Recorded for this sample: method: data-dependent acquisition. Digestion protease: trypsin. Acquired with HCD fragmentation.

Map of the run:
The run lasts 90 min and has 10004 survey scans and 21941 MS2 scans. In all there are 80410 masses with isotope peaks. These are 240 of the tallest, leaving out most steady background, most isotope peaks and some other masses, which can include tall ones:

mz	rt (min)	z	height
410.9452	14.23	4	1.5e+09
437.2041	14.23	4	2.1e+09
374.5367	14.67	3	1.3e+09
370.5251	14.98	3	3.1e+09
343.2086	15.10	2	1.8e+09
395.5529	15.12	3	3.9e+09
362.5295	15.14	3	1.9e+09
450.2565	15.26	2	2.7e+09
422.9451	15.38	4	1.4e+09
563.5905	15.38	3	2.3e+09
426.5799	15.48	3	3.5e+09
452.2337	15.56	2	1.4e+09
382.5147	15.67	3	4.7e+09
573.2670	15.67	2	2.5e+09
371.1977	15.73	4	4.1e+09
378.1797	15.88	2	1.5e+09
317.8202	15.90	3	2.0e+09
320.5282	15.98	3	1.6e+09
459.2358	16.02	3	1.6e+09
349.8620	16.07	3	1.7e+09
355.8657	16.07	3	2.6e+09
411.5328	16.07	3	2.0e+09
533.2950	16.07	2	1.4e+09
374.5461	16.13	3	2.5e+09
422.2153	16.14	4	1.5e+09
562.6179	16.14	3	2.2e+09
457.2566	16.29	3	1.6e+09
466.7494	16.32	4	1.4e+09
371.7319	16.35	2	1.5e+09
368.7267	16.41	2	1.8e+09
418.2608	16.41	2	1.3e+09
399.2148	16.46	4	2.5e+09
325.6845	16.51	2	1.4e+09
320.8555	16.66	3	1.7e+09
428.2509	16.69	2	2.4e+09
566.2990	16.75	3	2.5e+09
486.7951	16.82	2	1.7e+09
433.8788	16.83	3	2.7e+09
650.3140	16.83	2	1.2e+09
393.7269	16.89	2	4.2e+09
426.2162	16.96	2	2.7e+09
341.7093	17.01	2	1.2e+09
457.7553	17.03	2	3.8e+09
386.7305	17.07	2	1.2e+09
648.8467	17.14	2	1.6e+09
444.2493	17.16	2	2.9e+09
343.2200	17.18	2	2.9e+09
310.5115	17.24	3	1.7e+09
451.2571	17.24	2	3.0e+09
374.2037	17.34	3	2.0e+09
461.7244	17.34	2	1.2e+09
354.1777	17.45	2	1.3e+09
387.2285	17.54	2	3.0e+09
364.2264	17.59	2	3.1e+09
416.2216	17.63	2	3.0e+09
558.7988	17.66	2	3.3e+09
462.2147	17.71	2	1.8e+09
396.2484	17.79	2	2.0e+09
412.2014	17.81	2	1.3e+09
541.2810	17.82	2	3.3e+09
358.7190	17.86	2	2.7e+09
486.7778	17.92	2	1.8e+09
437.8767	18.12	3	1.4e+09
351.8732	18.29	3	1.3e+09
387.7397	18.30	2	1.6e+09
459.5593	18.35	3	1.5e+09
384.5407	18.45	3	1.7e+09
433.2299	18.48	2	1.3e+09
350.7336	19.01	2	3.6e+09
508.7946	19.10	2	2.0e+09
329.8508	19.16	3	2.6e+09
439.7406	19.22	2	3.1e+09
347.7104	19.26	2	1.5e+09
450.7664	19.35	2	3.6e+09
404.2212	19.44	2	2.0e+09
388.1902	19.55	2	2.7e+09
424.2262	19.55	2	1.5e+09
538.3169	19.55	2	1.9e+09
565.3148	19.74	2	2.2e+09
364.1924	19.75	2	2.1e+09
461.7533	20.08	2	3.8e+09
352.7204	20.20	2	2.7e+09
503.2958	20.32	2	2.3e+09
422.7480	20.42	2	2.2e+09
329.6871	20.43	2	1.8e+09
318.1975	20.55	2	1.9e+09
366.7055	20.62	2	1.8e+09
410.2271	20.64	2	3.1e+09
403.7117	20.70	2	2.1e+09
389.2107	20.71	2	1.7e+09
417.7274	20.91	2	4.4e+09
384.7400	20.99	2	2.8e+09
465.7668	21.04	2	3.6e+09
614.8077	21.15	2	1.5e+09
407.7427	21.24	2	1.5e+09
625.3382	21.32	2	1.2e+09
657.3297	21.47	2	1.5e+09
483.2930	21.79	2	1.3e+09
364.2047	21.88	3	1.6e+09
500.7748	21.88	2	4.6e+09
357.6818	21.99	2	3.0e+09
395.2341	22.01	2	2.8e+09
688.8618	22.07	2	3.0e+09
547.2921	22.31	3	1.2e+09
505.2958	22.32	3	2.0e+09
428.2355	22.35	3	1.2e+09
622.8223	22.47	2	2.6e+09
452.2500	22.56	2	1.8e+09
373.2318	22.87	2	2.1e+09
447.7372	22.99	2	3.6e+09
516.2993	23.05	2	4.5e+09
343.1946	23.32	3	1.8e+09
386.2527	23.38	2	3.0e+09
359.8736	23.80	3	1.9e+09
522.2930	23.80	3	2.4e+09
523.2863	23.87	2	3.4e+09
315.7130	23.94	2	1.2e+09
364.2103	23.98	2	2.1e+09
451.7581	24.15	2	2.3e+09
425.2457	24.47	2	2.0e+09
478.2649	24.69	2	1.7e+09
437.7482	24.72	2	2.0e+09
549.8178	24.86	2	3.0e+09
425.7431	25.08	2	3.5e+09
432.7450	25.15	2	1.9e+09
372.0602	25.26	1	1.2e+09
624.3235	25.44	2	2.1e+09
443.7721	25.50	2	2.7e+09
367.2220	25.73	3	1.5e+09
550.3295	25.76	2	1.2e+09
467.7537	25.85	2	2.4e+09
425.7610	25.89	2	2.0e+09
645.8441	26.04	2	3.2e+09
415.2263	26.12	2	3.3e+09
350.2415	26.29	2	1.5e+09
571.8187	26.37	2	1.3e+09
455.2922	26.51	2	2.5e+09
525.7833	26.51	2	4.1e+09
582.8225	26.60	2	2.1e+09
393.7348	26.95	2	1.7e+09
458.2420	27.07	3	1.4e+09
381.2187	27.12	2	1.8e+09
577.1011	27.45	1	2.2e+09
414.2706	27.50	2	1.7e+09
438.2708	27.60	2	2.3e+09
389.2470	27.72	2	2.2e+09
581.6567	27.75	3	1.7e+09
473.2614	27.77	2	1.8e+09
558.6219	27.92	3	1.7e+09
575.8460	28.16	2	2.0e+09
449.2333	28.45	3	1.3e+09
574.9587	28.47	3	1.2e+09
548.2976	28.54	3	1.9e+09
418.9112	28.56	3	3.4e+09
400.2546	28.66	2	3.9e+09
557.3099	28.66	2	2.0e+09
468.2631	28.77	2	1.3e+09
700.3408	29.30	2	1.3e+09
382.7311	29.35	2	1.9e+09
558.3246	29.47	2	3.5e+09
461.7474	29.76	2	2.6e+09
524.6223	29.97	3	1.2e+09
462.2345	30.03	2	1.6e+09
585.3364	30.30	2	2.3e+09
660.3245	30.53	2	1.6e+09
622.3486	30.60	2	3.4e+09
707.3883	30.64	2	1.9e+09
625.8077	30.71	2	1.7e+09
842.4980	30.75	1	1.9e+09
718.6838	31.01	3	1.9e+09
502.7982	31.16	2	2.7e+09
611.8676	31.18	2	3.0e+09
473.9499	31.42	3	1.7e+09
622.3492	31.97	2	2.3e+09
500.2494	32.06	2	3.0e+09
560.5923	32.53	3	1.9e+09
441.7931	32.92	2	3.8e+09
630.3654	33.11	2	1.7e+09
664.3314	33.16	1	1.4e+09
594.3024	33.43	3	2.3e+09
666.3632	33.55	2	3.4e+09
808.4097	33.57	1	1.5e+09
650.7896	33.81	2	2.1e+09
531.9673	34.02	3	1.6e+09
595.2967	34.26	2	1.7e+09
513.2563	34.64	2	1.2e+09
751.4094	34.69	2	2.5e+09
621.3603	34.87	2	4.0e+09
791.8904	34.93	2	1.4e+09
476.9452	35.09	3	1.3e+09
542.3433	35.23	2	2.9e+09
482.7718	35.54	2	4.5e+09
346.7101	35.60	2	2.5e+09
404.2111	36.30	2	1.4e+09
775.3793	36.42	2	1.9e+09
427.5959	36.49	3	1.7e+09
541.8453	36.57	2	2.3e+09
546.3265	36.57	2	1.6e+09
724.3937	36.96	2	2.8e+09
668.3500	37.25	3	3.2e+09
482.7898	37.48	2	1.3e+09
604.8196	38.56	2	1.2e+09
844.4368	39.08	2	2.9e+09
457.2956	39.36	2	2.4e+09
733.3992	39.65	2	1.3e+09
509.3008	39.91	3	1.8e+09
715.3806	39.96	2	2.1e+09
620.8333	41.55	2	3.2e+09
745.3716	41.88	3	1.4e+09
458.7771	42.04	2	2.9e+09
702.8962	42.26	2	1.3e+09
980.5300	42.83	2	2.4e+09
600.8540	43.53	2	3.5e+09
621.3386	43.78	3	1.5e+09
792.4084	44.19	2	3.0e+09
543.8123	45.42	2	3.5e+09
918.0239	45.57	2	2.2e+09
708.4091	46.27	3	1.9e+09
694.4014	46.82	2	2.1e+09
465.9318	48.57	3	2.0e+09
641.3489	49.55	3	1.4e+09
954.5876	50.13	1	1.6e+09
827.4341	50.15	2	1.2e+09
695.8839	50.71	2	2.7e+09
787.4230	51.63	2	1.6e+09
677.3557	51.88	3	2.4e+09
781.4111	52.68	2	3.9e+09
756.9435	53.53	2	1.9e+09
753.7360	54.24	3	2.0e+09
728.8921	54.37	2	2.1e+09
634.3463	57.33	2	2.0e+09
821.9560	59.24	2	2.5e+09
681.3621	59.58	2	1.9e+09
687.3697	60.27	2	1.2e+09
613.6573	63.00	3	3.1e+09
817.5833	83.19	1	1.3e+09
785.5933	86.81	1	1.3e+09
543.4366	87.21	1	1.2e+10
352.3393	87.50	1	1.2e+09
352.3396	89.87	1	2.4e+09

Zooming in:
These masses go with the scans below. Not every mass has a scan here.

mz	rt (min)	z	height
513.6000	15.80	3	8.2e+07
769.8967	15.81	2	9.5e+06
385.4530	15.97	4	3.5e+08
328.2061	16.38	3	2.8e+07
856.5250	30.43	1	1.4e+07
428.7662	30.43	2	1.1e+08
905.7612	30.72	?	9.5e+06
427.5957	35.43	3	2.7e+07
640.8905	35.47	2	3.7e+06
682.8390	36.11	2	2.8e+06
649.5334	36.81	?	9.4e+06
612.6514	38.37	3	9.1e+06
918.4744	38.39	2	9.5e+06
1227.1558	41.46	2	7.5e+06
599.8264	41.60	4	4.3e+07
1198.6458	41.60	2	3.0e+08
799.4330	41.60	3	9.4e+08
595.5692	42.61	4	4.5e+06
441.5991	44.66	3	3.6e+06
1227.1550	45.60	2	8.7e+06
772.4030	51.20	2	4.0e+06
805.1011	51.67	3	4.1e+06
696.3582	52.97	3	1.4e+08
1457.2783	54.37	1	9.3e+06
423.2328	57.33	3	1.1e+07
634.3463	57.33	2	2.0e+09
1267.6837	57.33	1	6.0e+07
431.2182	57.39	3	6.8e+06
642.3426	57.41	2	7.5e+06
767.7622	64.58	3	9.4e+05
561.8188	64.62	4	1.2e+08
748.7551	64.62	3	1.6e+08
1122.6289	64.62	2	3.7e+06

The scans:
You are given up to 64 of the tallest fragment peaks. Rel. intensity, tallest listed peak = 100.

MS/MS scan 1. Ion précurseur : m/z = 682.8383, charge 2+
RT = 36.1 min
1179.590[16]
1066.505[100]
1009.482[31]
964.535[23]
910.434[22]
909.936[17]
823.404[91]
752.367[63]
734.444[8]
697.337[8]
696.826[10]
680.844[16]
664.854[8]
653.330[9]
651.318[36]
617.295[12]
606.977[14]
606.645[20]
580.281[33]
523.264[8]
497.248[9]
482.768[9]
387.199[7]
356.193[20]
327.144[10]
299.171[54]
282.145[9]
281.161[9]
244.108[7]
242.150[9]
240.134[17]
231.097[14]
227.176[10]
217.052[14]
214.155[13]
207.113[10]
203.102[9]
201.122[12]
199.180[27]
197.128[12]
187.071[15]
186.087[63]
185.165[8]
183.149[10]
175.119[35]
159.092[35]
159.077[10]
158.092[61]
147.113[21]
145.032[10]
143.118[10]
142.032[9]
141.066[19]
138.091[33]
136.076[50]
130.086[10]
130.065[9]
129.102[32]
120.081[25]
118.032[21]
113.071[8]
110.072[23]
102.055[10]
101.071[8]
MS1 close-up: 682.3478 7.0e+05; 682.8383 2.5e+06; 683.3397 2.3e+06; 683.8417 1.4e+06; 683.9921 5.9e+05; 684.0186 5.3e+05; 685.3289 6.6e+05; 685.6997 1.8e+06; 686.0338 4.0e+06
Annotated peaks: 175.119 is y(1) +R, 523.264 is y(5), 580.281 is y(6) +G, 651.318 is y(7) +A, 752.367 is y(8) +T, 823.404 is y(9) +A, 1009.482 is y(10) +W, 1066.505 is y(11) +G, 1179.590 is y(12) +L, 186.087 is b(2) +NA, 299.171 is b(3) +L, 356.193 is b(4) +G, 281.161 is b(3)-H2O, 282.145 is b(3)-NH3, 158.092 is a(2), 242.150 is internal ALG, 244.108 is internal GW, 120.081 is F immonium, 159.092 is W immonium
Peptide call: NALGWATAGGSGFR [0.99]

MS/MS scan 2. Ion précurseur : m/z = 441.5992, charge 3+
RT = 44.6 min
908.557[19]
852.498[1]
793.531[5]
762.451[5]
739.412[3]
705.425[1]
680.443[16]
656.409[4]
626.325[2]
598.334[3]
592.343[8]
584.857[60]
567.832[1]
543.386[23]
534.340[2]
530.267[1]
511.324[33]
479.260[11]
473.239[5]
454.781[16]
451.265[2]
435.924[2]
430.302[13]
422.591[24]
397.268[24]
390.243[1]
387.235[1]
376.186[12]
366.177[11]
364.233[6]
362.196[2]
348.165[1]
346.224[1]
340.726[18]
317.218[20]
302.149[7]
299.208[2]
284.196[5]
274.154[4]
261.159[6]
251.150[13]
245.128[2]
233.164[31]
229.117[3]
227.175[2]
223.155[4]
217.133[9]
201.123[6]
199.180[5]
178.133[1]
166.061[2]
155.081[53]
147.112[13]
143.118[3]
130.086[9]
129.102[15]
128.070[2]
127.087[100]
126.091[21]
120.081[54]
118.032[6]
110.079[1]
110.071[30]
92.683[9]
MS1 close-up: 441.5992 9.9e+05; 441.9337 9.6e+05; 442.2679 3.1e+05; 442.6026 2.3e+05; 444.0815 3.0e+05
Annotated peaks: 147.112 is y(1) +K, 317.218 is y(2) +K(+42.01), 430.302 is y(3) +L, 543.386 is y(4) +L, 680.443 is y(5) +H, 340.726 is y(5)^2, 793.531 is y(6) +L, 397.268 is y(6)^2, 908.557 is y(7) +D, 454.781 is y(7)^2, 511.324 is y(8)^2 +I, 584.857 is y(9)^2 +F, 390.243 is y(9)^3, 422.591 is y(10)^3 +P, 155.081 is b(2) +GP, 302.149 is b(3) +F, 129.102 is y(1)-H2O, 130.086 is y(1)-NH3, 299.208 is y(2)-H2O, 127.087 is a(2), 274.154 is a(3), 435.924 is precursor-NH3^3, 199.180 is internal LL-CO, 201.123 is internal ID-CO, 217.133 is internal PF-CO, 223.155 is internal LH-CO, 227.175 is internal LL, 229.117 is internal ID, 233.164 is internal FI-CO, 245.128 is internal PF, 251.150 is internal LH, 261.159 is internal FI, 284.196 is internal LK(+42.01), 364.233 is internal LHL, 366.177 is internal DLH, 376.186 is internal FID, 473.239 is internal PFID, 479.260 is internal IDLH, 534.340 is internal HLLK(+42.01), 110.071 is H immonium, 120.081 is F immonium, 126.091 is K(ac)-NH3 immonium, 143.118 is K(ac) immonium
Peptide call: GPFIDLHLLK(+42.01)K [0.90]

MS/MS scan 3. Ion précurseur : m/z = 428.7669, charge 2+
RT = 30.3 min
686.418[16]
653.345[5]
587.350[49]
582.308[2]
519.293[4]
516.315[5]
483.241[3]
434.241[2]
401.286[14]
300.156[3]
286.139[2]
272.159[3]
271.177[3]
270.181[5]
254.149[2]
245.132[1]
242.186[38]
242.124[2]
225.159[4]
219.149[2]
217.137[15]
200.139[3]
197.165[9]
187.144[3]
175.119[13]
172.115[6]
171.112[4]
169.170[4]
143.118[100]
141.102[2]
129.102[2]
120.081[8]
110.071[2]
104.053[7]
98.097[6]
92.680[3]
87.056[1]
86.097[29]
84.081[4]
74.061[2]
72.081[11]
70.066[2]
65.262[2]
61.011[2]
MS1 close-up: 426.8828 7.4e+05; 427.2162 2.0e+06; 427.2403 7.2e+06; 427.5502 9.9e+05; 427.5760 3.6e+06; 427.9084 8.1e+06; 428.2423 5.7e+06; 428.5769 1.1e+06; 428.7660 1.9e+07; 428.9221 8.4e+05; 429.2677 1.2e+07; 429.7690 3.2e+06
Annotated peaks: 175.119 is y(1) +R, 401.286 is y(3) +LI, 516.315 is y(4) +D, 587.350 is y(5) +A, 686.418 is y(6) +V, 171.112 is b(1) +(+57.02)-L, 270.181 is b(2) +V, 271.177 is y(2)-NH3, 143.118 is a(1), 242.186 is a(2), 286.139 is internal VAD, 300.156 is internal ADL, 72.081 is V immonium, 86.097 is L/I immonium
Peptide call: (+57.02)-LVADLIR [0.85]

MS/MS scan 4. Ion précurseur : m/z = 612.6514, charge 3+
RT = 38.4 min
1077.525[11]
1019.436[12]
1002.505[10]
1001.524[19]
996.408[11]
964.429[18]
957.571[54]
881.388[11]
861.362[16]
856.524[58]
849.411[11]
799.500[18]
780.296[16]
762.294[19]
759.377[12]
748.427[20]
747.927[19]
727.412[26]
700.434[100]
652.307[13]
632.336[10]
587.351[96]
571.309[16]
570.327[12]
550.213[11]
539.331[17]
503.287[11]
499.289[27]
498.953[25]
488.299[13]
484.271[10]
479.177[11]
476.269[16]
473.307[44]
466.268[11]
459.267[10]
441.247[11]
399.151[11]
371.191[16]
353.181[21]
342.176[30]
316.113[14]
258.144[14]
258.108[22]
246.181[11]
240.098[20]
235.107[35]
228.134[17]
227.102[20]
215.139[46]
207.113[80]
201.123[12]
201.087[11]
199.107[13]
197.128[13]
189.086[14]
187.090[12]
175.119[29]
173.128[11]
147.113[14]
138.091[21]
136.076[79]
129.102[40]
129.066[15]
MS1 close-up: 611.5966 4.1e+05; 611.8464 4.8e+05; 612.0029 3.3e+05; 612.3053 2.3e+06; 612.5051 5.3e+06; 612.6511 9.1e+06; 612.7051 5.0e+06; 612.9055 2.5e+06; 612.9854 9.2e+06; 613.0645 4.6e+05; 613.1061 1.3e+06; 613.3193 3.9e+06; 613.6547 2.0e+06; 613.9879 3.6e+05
Annotated peaks: 147.113 is y(1) +K, 246.181 is y(2) +V, 473.307 is y(4) +GK(+42.01), 587.351 is y(5) +N, 700.434 is y(6) +I, 799.500 is y(7) +V, 856.524 is y(8) +G, 957.571 is y(9) +T, 235.107 is b(2) +AY, 479.177 is b(4) +ED, 550.213 is b(5) +A, 780.296 is b(7) +ET, 129.102 is y(1)-H2O, 570.327 is y(5)-NH3, 762.294 is b(7)-H2O, 861.362 is b(8)-H2O, 1019.436 is b(10)-H2O, 207.113 is a(2), 173.128 is internal TV-CO, 201.087 is internal AE, 201.123 is internal TV, 228.134 is internal IN, 258.144 is internal VTG, 316.113 is internal EDA, 342.176 is internal NGK(+42.01), 441.247 is internal NGK(+42.01)V, 136.076 is Y immonium
Peptide call: AYEDAETVTGVINGK(+42.01)VK [0.90]

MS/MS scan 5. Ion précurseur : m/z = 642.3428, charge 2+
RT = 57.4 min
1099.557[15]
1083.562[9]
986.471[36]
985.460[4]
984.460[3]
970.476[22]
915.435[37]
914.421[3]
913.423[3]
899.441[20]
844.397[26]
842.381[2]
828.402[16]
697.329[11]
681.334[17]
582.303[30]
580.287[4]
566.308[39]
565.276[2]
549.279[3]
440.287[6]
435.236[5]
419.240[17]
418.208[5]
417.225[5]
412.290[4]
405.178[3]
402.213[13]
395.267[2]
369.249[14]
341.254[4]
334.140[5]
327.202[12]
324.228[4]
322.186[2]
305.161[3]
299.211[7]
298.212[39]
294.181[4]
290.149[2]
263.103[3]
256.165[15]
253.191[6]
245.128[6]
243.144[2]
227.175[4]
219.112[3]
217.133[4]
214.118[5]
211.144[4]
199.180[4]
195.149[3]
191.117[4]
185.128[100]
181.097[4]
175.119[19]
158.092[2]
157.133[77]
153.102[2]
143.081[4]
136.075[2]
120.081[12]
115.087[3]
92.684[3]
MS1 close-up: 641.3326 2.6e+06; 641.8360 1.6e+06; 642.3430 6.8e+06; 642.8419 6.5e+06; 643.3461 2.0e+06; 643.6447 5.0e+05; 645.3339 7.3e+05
Annotated peaks: 175.119 is y(1) +R, 322.186 is y(2) +F, 435.236 is y(3) +P(+15.99), 582.303 is y(4) +F, 697.329 is y(5) +D, 844.397 is y(6) +F, 915.435 is y(7) +A, 986.471 is y(8) +A, 1099.557 is y(9) +L, 185.128 is b(2) +AL, 298.212 is b(3) +L, 369.249 is b(4) +A, 440.287 is b(5) +A, 158.092 is y(1)-NH3, 305.161 is y(2)-NH3, 417.225 is y(3)-H2O, 418.208 is y(3)-NH3, 565.276 is y(4)-NH3, 157.133 is a(2), 341.254 is a(4), 412.290 is a(5), 115.087 is internal AA-CO, 143.081 is internal AA, 191.117 is internal AF-CO, 199.180 is internal LL-CO, 219.112 is internal AF, 227.175 is internal LL, 256.165 is internal LAA, 263.103 is internal FD, 290.149 is internal AAF, 334.140 is internal AFD, 405.178 is internal AAFD, 120.081 is F immonium
Peptide call: ALLAAFDFP(+15.99)FR [0.70]

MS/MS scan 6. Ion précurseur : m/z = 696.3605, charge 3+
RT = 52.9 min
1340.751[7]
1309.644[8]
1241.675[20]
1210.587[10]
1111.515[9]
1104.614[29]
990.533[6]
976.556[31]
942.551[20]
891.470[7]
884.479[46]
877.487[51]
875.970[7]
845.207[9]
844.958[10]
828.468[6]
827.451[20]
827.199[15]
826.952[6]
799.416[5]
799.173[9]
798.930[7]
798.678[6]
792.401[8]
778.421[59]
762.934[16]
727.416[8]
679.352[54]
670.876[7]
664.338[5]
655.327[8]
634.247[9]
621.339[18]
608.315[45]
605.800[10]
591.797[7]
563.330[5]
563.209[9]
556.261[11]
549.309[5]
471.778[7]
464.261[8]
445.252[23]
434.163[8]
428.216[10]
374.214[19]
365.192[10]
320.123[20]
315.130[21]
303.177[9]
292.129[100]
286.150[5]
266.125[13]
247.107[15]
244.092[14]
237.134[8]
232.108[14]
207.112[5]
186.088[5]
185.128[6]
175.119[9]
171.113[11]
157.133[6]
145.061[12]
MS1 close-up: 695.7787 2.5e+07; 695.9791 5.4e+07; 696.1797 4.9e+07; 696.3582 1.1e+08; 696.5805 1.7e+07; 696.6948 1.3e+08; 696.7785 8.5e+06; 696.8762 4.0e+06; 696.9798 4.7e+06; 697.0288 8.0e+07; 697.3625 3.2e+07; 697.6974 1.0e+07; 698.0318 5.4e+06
Annotated peaks: 175.119 is y(1) +R, 303.177 is y(3) +GA, 374.214 is y(4) +A, 445.252 is y(5) +A, 608.315 is y(6) +Y, 679.352 is y(7) +A, 778.421 is y(8) +V, 877.487 is y(9) +V, 976.556 is y(10) +V, 1104.614 is y(11) +Q, 1241.675 is y(12) +H, 621.339 is y(12)^2, 1340.751 is y(13) +V, 670.876 is y(13)^2, 727.416 is y(14)^2 +L, 762.934 is y(15)^2 +A, 827.451 is y(16)^2 +E, 884.479 is y(17)^2 +N, 320.123 is b(2) +D(+57.02)F, 434.163 is b(3) +N, 563.209 is b(4) +E, 634.247 is b(5) +A, 1111.515 is b(9), 556.261 is b(9)^2, 1210.587 is b(10) +V, 605.800 is b(10)^2, 1309.644 is b(11) +V, 655.327 is b(11)^2, 286.150 is y(3)-NH3, 875.970 is y(17)-NH3^2, 145.061 is a(1), 292.129 is a(2), 157.133 is internal AL-CO, 171.113 is internal VA, 185.128 is internal AL, 237.134 is internal VH, 244.092 is internal NE, 266.125 is internal HQ, 315.130 is internal NEA, 365.192 is internal VHQ, 428.216 is internal NEAL, 464.261 is internal VHQV
Peptide call: D(+57.02)FNEALVHQVVVAYAAGAR [0.55] or (+57.02)-DFNEALVHQVVVAYAAGAR [0.10]
The peaks do not settle the modification site.

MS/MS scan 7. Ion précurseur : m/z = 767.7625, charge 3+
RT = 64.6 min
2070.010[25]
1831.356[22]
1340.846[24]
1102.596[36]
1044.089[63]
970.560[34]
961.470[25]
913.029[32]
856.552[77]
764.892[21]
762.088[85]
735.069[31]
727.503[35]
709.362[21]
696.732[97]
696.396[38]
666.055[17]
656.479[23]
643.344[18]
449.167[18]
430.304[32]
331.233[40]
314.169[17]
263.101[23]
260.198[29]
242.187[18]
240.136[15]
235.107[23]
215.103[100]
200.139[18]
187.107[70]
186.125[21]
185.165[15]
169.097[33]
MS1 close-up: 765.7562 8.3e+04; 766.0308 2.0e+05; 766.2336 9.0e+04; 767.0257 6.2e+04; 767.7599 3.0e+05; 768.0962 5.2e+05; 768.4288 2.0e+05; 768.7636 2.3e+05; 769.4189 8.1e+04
Annotated peaks: 260.198 is y(2) +LK, 331.233 is y(3) +A, 430.304 is y(4) +V, 656.479 is y(6) +LL, 727.503 is y(7) +A, 856.552 is y(8) +E, 913.029 is y(16)^2, 970.560 is y(17)^2 +D, 1044.089 is y(18)^2 +F, 696.396 is y(18)^3, 215.103 is b(2) +VD, 961.470 is b(8), 242.187 is y(2)-H2O, 187.107 is a(2), 762.088 is precursor-NH3^3, 235.107 is internal DF-CO, 263.101 is internal DF, 314.169 is internal LEA, 449.167 is internal DFDA
Peptide call: VDFDADK(+57.02)LKENLEALLVALK [0.30] or VDFDAD(+57.02)KLKENLEALLVALK [0.20] or VDFDADKLK(+57.02)ENLEALLVALK [0.10] or VDFDADKLKE(+57.02)NLEALLVALK [0.10]
The peaks do not settle the modification site.

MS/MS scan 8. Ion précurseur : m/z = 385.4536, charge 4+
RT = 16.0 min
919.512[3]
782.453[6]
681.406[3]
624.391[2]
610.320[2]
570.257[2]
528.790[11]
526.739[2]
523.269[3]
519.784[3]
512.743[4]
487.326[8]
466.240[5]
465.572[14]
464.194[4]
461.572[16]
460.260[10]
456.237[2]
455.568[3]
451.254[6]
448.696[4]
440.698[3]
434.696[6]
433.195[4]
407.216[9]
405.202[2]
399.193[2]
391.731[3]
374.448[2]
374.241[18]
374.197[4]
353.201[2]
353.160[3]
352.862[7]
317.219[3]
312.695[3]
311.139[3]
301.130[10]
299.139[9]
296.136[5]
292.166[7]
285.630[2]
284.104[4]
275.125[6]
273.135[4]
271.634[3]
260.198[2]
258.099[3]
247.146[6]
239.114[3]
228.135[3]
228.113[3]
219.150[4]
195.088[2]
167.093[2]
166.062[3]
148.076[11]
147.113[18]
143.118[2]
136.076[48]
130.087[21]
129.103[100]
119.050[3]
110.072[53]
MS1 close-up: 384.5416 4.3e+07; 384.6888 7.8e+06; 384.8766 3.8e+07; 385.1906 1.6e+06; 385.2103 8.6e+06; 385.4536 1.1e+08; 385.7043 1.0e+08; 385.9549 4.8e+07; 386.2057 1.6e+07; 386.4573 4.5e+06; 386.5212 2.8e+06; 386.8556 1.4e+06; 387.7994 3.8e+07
Annotated peaks: 147.113 is y(1) +K, 260.198 is y(2) +I, 317.219 is y(3) +G, 374.241 is y(4) +G, 487.326 is y(5) +I, 624.391 is y(6) +H, 312.695 is y(6)^2, 681.406 is y(7) +G, 782.453 is y(8) +T, 391.731 is y(8)^2, 919.512 is y(9) +H, 460.260 is y(9)^2, 528.790 is y(10)^2 +H, 352.862 is y(10)^3, 610.320 is y(11)^2 +Y, 407.216 is y(11)^3, 461.572 is y(12)^3 +Y, 526.739 is b(8)^2, 130.087 is y(1)-NH3, 451.254 is y(9)-H2O^2, 519.784 is y(10)-H2O^2, 129.103 is a(1), 292.166 is a(2), 167.093 is internal GH-CO, 195.088 is internal GH, 228.135 is internal IGG, 239.114 is internal HT, 273.135 is internal YH-CO, 275.125 is internal HH, 296.136 is internal HTG, 301.130 is internal YH, 433.195 is internal HHTG, 464.194 is internal YYH, 110.072 is H immonium, 136.076 is Y immonium
Peptide call: (+57.02)-VYYHHTGHIGGIK [0.80]

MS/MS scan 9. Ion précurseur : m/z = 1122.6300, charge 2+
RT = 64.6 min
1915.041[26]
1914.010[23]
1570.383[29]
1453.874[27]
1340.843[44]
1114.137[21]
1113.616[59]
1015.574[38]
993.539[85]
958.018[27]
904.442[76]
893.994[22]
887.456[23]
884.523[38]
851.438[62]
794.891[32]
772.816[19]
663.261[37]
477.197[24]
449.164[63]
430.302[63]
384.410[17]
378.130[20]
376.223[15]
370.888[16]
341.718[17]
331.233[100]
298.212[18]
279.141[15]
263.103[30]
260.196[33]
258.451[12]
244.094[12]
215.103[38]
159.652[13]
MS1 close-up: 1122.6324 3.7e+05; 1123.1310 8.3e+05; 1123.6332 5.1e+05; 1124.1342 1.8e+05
Annotated peaks: 260.196 is y(2) +LK, 331.233 is y(3) +A, 430.302 is y(4) +V, 1453.874 is y(13), 884.523 is y(16)^2 +ADK, 1015.574 is y(18)^2 +FD, 215.103 is b(2) +VD, 477.197 is b(4) +FD, 663.261 is b(6) +AD, 904.442 is b(8) +KL, 794.891 is b(14)^2, 851.438 is b(15)^2 +L, 1914.010 is b(17) +LV, 1113.616 is precursor-H2O^2, 244.094 is internal EN, 263.103 is internal DF, 298.212 is internal ALL, 378.130 is internal DFD, 449.164 is internal DFDA
Peptide call: VDFDADKLKENLEALLVALK [0.99]

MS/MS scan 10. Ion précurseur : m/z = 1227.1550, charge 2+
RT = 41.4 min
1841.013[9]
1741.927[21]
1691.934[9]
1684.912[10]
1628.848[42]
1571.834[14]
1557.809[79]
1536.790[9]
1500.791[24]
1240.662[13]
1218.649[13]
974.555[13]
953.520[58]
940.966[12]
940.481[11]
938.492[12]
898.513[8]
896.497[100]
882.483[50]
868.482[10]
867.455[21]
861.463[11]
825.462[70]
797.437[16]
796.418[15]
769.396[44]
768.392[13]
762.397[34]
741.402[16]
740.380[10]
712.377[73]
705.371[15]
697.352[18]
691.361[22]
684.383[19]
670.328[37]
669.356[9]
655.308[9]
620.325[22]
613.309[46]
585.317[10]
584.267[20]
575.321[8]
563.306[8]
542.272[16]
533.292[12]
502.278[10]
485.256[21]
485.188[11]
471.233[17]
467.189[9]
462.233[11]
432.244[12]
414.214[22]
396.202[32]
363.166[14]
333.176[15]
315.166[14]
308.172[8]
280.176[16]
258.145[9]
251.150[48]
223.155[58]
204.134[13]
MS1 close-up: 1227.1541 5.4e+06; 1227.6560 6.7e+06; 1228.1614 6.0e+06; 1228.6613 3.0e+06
Annotated peaks: 204.134 is y(1) +K(+57.02), 333.176 is y(2) +E, 432.244 is y(3) +V, 533.292 is y(4) +T, 620.325 is y(5) +S, 691.361 is y(6) +A, 762.397 is y(7) +A, 861.463 is y(8) +V, 974.555 is y(9) +L, 1557.809 is y(15), 1628.848 is y(16) +A, 1741.927 is y(17) +I, 1841.013 is y(18) +V, 251.150 is b(2) +HI, 414.214 is b(3) +Y, 613.309 is b(5) +AQ, 712.377 is b(6) +V, 825.462 is b(7) +I, 896.497 is b(8) +A, 740.380 is b(14)^2, 315.166 is y(2)-H2O, 396.202 is b(3)-H2O, 223.155 is a(2), 585.317 is a(5), 684.383 is a(6), 1218.649 is precursor-NH3^2, 363.166 is internal YAQ, 462.233 is internal YAQV, 584.267 is internal PNGSEV
Peptide call: HIYAQVIAPNGSEVLVAASTVEK(+57.02) [0.55] or HIYAQVIAPNGSEVLVAASTVE(+57.02)K [0.15]
The peaks do not settle the modification site.

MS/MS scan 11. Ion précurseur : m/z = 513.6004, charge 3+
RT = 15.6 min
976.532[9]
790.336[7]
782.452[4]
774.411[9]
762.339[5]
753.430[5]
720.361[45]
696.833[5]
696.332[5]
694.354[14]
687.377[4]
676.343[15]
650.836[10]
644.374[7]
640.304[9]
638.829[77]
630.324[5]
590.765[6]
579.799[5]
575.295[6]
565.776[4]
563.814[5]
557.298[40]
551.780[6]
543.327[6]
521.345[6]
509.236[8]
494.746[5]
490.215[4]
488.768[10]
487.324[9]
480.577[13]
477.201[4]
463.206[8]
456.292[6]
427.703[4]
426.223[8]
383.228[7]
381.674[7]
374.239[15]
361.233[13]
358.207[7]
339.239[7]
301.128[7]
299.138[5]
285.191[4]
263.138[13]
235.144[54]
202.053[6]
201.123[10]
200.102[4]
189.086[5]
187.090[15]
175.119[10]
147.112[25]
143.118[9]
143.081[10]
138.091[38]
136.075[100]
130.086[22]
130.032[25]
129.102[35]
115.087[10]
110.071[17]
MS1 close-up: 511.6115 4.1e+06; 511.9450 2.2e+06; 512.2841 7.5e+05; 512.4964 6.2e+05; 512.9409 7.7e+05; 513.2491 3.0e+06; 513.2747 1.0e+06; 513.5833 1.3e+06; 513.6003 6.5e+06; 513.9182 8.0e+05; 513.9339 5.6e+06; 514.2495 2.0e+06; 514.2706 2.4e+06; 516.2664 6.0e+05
Annotated peaks: 147.112 is y(1) +K, 374.239 is y(4) +GGI, 487.324 is y(5) +I, 782.452 is y(8) +TGH, 976.532 is y(9) +H(+57.02), 488.768 is y(9)^2, 557.298 is y(10)^2 +H, 638.829 is y(11)^2 +Y, 426.223 is y(11)^3, 720.361 is y(12)^2 +Y, 480.577 is y(12)^3, 263.138 is b(2) +VY, 640.304 is b(11)^2, 129.102 is y(1)-H2O, 130.086 is y(1)-NH3, 235.144 is a(2), 301.128 is internal YH, 490.215 is internal HH(+57.02)TG, 110.071 is H immonium, 136.075 is Y immonium
Peptide call: VYYHH(+57.02)TGHIGGIK [0.85]

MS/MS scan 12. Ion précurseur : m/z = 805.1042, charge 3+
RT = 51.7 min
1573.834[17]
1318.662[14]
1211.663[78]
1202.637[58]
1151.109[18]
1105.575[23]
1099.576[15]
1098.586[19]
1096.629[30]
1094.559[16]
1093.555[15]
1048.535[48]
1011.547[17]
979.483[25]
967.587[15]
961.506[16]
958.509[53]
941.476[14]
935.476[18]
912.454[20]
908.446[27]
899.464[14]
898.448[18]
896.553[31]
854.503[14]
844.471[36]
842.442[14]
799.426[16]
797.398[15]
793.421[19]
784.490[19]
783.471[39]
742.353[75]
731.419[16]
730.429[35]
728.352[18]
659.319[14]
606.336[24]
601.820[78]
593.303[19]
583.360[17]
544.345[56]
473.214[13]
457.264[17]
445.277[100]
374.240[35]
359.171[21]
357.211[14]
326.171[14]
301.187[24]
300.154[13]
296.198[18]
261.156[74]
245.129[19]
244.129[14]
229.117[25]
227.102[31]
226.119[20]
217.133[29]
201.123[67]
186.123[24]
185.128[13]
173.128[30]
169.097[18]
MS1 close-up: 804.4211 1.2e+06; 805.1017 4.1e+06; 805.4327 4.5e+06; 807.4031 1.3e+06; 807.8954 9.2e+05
Annotated peaks: 261.156 is y(2) +NK, 374.240 is y(3) +L, 445.277 is y(4) +A, 544.345 is y(5) +V, 730.429 is y(6) +W, 844.471 is y(7) +N, 958.509 is y(8) +N, 1105.575 is y(9) +F, 1202.637 is y(10) +P, 601.820 is y(10)^2, 201.123 is b(2) +IS, 783.471 is b(7), 896.553 is b(8) +L, 967.587 is b(9) +A, 1096.629 is b(10) +E, 1211.663 is b(11) +D, 606.336 is b(11)^2, 842.442 is b(15)^2, 935.476 is b(16)^2 +W, 244.129 is y(2)-NH3, 357.211 is y(3)-NH3, 941.476 is y(8)-NH3, 593.303 is y(10)-NH3^2, 296.198 is b(3)-H2O, 173.128 is a(2), 799.426 is precursor-NH3^3, 185.128 is internal LA, 217.133 is internal PF-CO, 245.129 is internal PF, 359.171 is internal PFN, 473.214 is internal PFNN
Peptide call: ISLGVK(+57.02)QLAEDPFNNWVALNK [0.70]

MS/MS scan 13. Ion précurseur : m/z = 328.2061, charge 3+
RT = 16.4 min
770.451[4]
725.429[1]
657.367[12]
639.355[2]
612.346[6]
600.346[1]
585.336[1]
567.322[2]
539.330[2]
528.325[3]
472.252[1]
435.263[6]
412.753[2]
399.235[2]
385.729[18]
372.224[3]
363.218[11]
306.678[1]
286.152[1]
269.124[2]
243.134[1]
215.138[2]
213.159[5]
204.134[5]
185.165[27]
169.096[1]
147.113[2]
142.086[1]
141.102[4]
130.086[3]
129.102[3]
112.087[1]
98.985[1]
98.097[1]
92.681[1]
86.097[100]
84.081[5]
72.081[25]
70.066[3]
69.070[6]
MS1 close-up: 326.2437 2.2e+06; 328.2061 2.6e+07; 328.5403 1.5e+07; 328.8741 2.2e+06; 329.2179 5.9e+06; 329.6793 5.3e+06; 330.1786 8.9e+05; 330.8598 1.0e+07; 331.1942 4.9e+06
Annotated peaks: no ion series assigned
Peptide call: none found

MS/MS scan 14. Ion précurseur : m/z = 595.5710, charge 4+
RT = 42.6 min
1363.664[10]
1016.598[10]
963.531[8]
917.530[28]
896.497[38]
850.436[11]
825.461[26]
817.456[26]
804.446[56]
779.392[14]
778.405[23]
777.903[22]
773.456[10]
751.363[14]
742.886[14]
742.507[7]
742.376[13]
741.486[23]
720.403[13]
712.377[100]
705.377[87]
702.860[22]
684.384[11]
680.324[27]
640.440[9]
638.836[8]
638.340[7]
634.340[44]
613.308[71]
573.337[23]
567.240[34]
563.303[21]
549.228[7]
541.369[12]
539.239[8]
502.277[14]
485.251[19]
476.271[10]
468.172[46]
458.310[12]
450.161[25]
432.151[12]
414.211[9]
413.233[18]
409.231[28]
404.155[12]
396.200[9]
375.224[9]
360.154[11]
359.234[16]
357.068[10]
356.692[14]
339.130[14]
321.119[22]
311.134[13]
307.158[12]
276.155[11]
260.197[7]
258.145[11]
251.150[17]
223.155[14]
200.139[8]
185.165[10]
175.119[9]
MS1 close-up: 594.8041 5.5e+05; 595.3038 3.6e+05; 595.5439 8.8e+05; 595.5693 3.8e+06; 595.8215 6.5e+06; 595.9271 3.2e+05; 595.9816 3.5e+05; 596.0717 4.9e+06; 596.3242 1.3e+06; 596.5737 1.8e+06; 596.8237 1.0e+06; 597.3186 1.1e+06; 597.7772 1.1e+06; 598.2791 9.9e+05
Annotated peaks: 276.155 is y(2) +EK, 375.224 is y(3) +V, 476.271 is y(4) +T, 563.303 is y(5) +S, 634.340 is y(6) +A, 705.377 is y(7) +A, 804.446 is y(8) +V, 917.530 is y(9) +L, 1016.598 is y(10) +V, 777.903 is y(16)^2, 251.150 is b(2) +HI, 414.211 is b(3) +Y, 485.251 is b(4) +A, 613.308 is b(5) +Q, 307.158 is b(5)^2, 712.377 is b(6) +V, 356.692 is b(6)^2, 825.461 is b(7) +I, 413.233 is b(7)^2, 896.497 is b(8) +A, 1363.664 is b(13), 258.145 is y(2)-H2O, 396.200 is b(3)-H2O, 223.155 is a(2), 684.384 is a(6), 339.130 is internal PN(-17.03)GS, 468.172 is internal PN(-17.03)GSE, 567.240 is internal PN(-17.03)GSEV, 778.405 is y(16)^2+i
Peptide call: HIYAQVIAPN(-17.03)GSEVLVAASTVEK [0.70]

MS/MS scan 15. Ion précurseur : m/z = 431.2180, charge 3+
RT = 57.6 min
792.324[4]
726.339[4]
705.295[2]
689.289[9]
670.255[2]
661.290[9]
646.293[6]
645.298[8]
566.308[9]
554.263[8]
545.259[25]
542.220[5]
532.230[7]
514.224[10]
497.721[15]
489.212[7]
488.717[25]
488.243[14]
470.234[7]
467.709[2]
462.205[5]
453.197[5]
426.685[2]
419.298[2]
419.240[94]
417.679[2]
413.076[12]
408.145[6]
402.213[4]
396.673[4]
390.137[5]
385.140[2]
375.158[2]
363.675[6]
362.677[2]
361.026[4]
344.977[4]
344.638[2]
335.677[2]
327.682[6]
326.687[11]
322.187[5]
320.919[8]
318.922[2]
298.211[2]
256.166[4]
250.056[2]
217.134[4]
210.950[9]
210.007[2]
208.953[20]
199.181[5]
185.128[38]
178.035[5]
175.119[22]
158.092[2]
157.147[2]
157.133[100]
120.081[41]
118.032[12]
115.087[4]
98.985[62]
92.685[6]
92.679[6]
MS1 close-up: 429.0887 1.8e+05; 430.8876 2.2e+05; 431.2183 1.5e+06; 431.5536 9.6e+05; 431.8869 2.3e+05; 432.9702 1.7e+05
Annotated peaks: 175.119 is y(1) +R, 322.187 is y(2) +F, 419.240 is y(3) +P, 566.308 is y(4) +F, 705.295 is y(5) +D(+23.96), 426.685 is y(6)^2 +F, 462.205 is y(7)^2 +A, 497.721 is y(8)^2 +A, 554.263 is y(9)^2 +L, 185.128 is b(2) +AL, 298.211 is b(3) +L, 726.339 is b(7), 158.092 is y(1)-NH3, 402.213 is y(3)-NH3, 344.638 is y(5)-NH3^2, 417.679 is y(6)-H2O^2, 453.197 is y(7)-H2O^2, 488.717 is y(8)-H2O^2, 489.212 is y(8)-NH3^2, 545.259 is y(9)-H2O^2, 157.133 is a(2), 256.166 is internal LAA, 120.081 is F immonium
Peptide call: ALLAAFDFPFR + an aluminium ion in place of three protons (+23.958 Da) (site open) [0.90]

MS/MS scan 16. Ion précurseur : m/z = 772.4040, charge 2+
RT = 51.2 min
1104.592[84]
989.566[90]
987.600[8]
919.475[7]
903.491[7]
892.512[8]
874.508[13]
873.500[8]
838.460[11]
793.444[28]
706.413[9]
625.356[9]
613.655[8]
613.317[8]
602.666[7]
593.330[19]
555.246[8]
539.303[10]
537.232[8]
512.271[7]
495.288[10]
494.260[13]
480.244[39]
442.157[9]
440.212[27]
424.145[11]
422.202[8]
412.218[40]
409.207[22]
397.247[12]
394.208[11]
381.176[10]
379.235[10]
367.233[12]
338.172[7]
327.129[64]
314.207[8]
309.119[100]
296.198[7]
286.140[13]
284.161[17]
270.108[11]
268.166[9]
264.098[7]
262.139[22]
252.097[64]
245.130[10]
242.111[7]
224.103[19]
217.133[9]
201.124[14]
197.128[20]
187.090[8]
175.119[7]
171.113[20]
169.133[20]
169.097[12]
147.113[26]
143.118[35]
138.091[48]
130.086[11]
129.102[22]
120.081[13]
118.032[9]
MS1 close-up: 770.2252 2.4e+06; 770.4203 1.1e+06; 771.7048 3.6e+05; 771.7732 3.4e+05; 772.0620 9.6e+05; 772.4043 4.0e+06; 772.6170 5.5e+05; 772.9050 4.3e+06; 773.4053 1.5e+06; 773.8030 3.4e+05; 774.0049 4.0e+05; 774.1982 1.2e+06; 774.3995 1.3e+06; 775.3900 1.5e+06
Annotated peaks: 147.113 is y(1) +K, 262.139 is y(2) +D, 409.207 is y(3) +F, 480.244 is y(4) +A, 593.330 is y(5) +I, 706.413 is y(6) +L, 793.444 is y(7) +S, 892.512 is y(8) +V, 989.566 is y(9) +P, 495.288 is y(9)^2, 1104.592 is y(10) +D, 270.108 is b(3) +D(-18.01)AT, 327.129 is b(4) +G, 440.212 is b(5) +I, 555.246 is b(6) +D, 129.102 is y(1)-H2O, 130.086 is y(1)-NH3, 874.508 is y(8)-H2O, 252.097 is b(3)-H2O, 309.119 is b(4)-H2O, 422.202 is b(5)-H2O, 537.232 is b(6)-H2O, 242.111 is a(3), 412.218 is a(5), 143.118 is internal GI-CO, 169.133 is internal PV-CO, 171.113 is internal GI, 197.128 is internal PV, 201.124 is internal SL, 284.161 is internal PVS, 286.140 is internal GID, 296.198 is internal SLI-H2O, 314.207 is internal SLI, 397.247 is internal PVSL, 120.081 is F immonium
Peptide call: D(-18.01)ATGIDPVSLIAFDK [0.60] or DAT(-18.01)GIDPVSLIAFDK [0.25]
The peaks do not settle the modification site.

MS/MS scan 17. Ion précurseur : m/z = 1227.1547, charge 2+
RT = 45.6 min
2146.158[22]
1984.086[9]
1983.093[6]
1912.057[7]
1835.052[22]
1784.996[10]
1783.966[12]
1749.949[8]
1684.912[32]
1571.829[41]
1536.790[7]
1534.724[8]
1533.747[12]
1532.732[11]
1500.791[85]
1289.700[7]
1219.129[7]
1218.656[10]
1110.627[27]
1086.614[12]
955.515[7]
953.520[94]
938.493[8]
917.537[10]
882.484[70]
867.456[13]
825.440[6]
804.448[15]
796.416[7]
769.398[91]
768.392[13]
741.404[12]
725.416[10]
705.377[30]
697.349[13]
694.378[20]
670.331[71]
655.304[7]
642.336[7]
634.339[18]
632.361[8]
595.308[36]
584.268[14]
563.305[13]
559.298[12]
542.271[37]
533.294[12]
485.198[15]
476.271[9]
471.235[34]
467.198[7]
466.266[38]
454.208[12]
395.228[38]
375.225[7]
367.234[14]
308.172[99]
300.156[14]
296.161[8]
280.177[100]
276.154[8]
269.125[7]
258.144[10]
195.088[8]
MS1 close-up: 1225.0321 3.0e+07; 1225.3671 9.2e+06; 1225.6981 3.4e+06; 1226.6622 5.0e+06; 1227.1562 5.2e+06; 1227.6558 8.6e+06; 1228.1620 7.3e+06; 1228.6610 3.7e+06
Annotated peaks: 276.154 is y(2) +EK, 375.225 is y(3) +V, 476.271 is y(4) +T, 563.305 is y(5) +S, 634.339 is y(6) +A, 705.377 is y(7) +A, 804.448 is y(8) +V, 917.537 is y(9) +L, 1289.700 is y(13), 1500.791 is y(15) +PN, 1571.829 is y(16) +A, 1684.912 is y(17) +I, 1783.966 is y(18) +V, 1912.057 is y(19) +Q, 1983.093 is y(20) +A, 2146.158 is y(21) +Y, 195.088 is b(1) +(+57.02)-H, 308.172 is b(2) +I, 471.235 is b(3) +Y, 542.271 is b(4) +A, 670.331 is b(5) +Q, 769.398 is b(6) +V, 882.484 is b(7) +I, 953.520 is b(8) +A, 1536.790 is b(14), 825.440 is b(15)^2 +L, 258.144 is y(2)-H2O, 280.177 is a(2), 642.336 is a(5), 741.404 is a(6), 1218.656 is precursor-NH3^2, 269.125 is internal PNG, 485.198 is internal PNGSE, 584.268 is internal PNGSEV, 1984.086 is y(20)+i
Peptide call: (+57.02)-HIYAQVIAPNGSEVLVAASTVEK [0.75] or H(+57.02)IYAQVIAPNGSEVLVAASTVEK [0.10]
The peaks do not settle the modification site.

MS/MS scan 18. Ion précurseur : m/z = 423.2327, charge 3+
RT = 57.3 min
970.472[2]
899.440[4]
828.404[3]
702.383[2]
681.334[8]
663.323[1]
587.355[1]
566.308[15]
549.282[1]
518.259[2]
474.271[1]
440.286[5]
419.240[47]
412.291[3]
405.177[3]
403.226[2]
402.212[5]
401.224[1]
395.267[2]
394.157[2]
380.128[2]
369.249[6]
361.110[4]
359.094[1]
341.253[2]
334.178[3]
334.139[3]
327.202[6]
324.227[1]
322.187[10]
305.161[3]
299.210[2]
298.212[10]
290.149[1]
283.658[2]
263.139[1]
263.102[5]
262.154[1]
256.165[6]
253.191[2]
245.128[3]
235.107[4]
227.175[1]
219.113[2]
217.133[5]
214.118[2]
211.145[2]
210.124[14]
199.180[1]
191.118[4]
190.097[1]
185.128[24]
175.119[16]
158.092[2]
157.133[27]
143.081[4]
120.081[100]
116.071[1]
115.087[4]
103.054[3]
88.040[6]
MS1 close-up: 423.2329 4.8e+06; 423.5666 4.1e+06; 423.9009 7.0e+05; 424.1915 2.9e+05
Compared with scan 15, the neutral mass is about 23.96 Da lighter. The peaks in common include that scan's b(2), b(3), y(1), y(2), y(3) and y(4). Moved by the same mass: that scan's b(7) to 702.383, y(5) to 681.334.
Annotated peaks: 175.119 is y(1) +R, 322.187 is y(2) +F, 419.240 is y(3) +P, 210.124 is y(3)^2, 566.308 is y(4) +F, 283.658 is y(4)^2, 681.334 is y(5) +D, 828.404 is y(6) +F, 899.440 is y(7) +A, 970.472 is y(8) +A, 185.128 is b(2) +AL, 298.212 is b(3) +L, 369.249 is b(4) +A, 440.286 is b(5) +A, 587.355 is b(6) +F, 702.383 is b(7) +D, 158.092 is y(1)-NH3, 305.161 is y(2)-NH3, 402.212 is y(3)-NH3, 549.282 is y(4)-NH3, 663.323 is y(5)-H2O, 157.133 is a(2), 341.253 is a(4), 412.291 is a(5), 115.087 is internal AA-CO, 143.081 is internal AA, 191.118 is internal AF-CO, 199.180 is internal LL-CO, 217.133 is internal FP-CO, 219.113 is internal AF, 227.175 is internal LL, 235.107 is internal FD-CO, 245.128 is internal FP, 256.165 is internal LAA, 263.102 is internal FD, 290.149 is internal AAF, 334.139 is internal AFD, 405.177 is internal AAFD, 88.040 is D immonium, 120.081 is F immonium
Peptide call: ALLAAFDFPFR [0.99]

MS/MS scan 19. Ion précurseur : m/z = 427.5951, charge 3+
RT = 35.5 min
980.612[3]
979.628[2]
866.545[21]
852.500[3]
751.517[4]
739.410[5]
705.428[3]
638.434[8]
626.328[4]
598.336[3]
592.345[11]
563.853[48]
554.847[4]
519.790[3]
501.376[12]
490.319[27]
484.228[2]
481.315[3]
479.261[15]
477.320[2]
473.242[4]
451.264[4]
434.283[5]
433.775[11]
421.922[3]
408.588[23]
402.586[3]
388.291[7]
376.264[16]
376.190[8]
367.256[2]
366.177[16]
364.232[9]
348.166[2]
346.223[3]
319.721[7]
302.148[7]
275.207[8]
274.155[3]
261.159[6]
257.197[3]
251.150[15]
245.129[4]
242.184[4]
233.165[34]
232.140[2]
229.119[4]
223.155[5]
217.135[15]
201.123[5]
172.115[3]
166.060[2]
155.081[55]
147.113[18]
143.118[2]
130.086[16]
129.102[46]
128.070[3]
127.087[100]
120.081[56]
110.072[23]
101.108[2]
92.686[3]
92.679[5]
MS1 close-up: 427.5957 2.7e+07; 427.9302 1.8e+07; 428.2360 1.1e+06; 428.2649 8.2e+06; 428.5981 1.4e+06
Against scan 2, the neutral mass is about 42.01 Da lighter. Shared peaks include that scan's b(2), b(3) and y(1). Shifted by that mass, divided by the ion's charge: scan 2's y(2) to 275.207, y(3) to 388.291, y(4) to 501.376, y(5) to 638.434, y(5)^2 to 319.721.
Annotated peaks: 147.113 is y(1) +K, 275.207 is y(2) +K, 388.291 is y(3) +L, 501.376 is y(4) +L, 638.434 is y(5) +H, 319.721 is y(5)^2, 751.517 is y(6) +L, 376.264 is y(6)^2, 866.545 is y(7) +D, 433.775 is y(7)^2, 979.628 is y(8) +I, 490.319 is y(8)^2, 563.853 is y(9)^2 +F, 408.588 is y(10)^3 +P, 155.081 is b(2) +GP, 302.148 is b(3) +F, 129.102 is y(1)-H2O, 130.086 is y(1)-NH3, 257.197 is y(2)-H2O, 481.315 is y(8)-H2O^2, 554.847 is y(9)-H2O^2, 127.087 is a(2), 274.155 is a(3), 421.922 is precursor-NH3^3, 201.123 is internal ID-CO, 217.135 is internal PF-CO, 223.155 is internal LH-CO, 229.119 is internal ID, 233.165 is internal FI-CO, 242.184 is internal LK, 245.129 is internal PF, 251.150 is internal LH, 261.159 is internal FI, 364.232 is internal LHL, 366.177 is internal DLH, 473.242 is internal PFID, 477.320 is internal LHLL, 479.261 is internal IDLH, 101.108 is K immonium, 110.072 is H immonium, 120.081 is F immonium
Peptide call: GPFIDLHLLKK [0.99]

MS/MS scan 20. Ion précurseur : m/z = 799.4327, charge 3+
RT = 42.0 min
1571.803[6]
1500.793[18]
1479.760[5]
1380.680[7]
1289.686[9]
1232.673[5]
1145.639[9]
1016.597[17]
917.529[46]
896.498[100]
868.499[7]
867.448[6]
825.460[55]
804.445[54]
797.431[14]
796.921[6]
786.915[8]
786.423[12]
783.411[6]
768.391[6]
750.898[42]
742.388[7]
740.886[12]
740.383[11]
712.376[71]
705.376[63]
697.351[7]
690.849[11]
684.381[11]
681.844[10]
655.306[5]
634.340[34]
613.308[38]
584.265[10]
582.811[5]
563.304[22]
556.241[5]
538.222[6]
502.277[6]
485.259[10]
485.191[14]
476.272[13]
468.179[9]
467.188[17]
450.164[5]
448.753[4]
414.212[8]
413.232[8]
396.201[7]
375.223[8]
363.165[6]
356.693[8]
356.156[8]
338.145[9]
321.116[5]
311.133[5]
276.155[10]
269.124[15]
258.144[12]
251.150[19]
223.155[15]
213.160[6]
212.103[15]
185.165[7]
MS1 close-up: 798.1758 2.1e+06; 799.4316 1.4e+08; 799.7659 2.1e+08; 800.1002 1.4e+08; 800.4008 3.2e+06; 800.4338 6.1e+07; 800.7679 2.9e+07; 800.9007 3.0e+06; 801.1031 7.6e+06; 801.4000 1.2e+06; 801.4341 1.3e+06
Annotated peaks: 276.155 is y(2) +EK, 375.223 is y(3) +V, 476.272 is y(4) +T, 563.304 is y(5) +S, 634.340 is y(6) +A, 705.376 is y(7) +A, 804.445 is y(8) +V, 917.529 is y(9) +L, 1016.597 is y(10) +V, 1145.639 is y(11) +E, 1232.673 is y(12) +S, 1289.686 is y(13) +G, 1500.793 is y(15) +PN, 750.898 is y(15)^2, 786.423 is y(16)^2 +A, 251.150 is b(2) +HI, 414.212 is b(3) +Y, 613.308 is b(5) +AQ, 712.376 is b(6) +V, 356.693 is b(6)^2, 825.460 is b(7) +I, 413.232 is b(7)^2, 896.498 is b(8) +A, 448.753 is b(8)^2, 582.811 is b(11)^2 +PNG, 1380.680 is b(13) +SE, 690.849 is b(13)^2, 1479.760 is b(14) +V, 740.383 is b(14)^2, 796.921 is b(15)^2 +L, 258.144 is y(2)-H2O, 742.388 is y(15)-NH3^2, 396.201 is b(3)-H2O, 681.844 is b(13)-H2O^2, 223.155 is a(2), 684.381 is a(6), 868.499 is a(8), 185.165 is internal VI-CO, 212.103 is internal PN, 213.160 is internal VI, 269.124 is internal PNG, 356.156 is internal PNGS, 363.165 is internal YAQ, 584.265 is internal PNGSEV, 740.886 is b(14)^2+i
Peptide call: HIYAQVIAPNGSEVLVAASTVEK [0.99]

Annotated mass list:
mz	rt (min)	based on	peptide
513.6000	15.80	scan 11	VYYHH(+57.02)TGHIGGIK
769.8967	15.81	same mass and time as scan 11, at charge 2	VYYHH(+57.02)TGHIGGIK
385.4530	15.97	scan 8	(+57.02)-VYYHHTGHIGGIK (uncertain)
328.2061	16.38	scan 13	unknown
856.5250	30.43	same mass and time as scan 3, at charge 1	(+57.02)-LVADLIR
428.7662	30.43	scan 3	(+57.02)-LVADLIR
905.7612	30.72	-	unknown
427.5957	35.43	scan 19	GPFIDLHLLKK
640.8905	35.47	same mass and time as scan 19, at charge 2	GPFIDLHLLKK
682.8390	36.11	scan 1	NALGWATAGGSGFR
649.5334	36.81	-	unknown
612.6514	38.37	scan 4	AYEDAETVTGVINGK(+42.01)VK
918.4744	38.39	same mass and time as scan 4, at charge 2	AYEDAETVTGVINGK(+42.01)VK
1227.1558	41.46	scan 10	HIYAQVIAPNGSEVLVAASTVEK(+57.02) (uncertain)
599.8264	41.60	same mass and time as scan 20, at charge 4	HIYAQVIAPNGSEVLVAASTVEK
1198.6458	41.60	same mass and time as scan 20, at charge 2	HIYAQVIAPNGSEVLVAASTVEK
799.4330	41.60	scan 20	HIYAQVIAPNGSEVLVAASTVEK
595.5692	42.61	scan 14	HIYAQVIAPN(-17.03)GSEVLVAASTVEK (uncertain)
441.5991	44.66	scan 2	GPFIDLHLLK(+42.01)K
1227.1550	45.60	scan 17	(+57.02)-HIYAQVIAPNGSEVLVAASTVEK (site uncertain)
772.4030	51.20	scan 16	D(-18.01)ATGIDPVSLIAFDK (site uncertain)
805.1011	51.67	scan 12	ISLGVK(+57.02)QLAEDPFNNWVALNK (uncertain)
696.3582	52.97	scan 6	D(+57.02)FNEALVHQVVVAYAAGAR (uncertain)
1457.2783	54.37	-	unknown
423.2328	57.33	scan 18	ALLAAFDFPFR
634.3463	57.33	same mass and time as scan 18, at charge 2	ALLAAFDFPFR
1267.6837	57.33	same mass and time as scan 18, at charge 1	ALLAAFDFPFR
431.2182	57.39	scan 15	ALLAAFDFPFR with an aluminium ion in place of three protons (+23.958 Da); the site is not settled
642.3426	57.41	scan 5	ALLAAFDFP(+15.99)FR (uncertain)
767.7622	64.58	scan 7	VDFDADK(+57.02)LKENLEALLVALK (only a guess)
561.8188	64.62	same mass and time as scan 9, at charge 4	VDFDADKLKENLEALLVALK
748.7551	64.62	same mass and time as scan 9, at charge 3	VDFDADKLKENLEALLVALK
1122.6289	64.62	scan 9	VDFDADKLKENLEALLVALK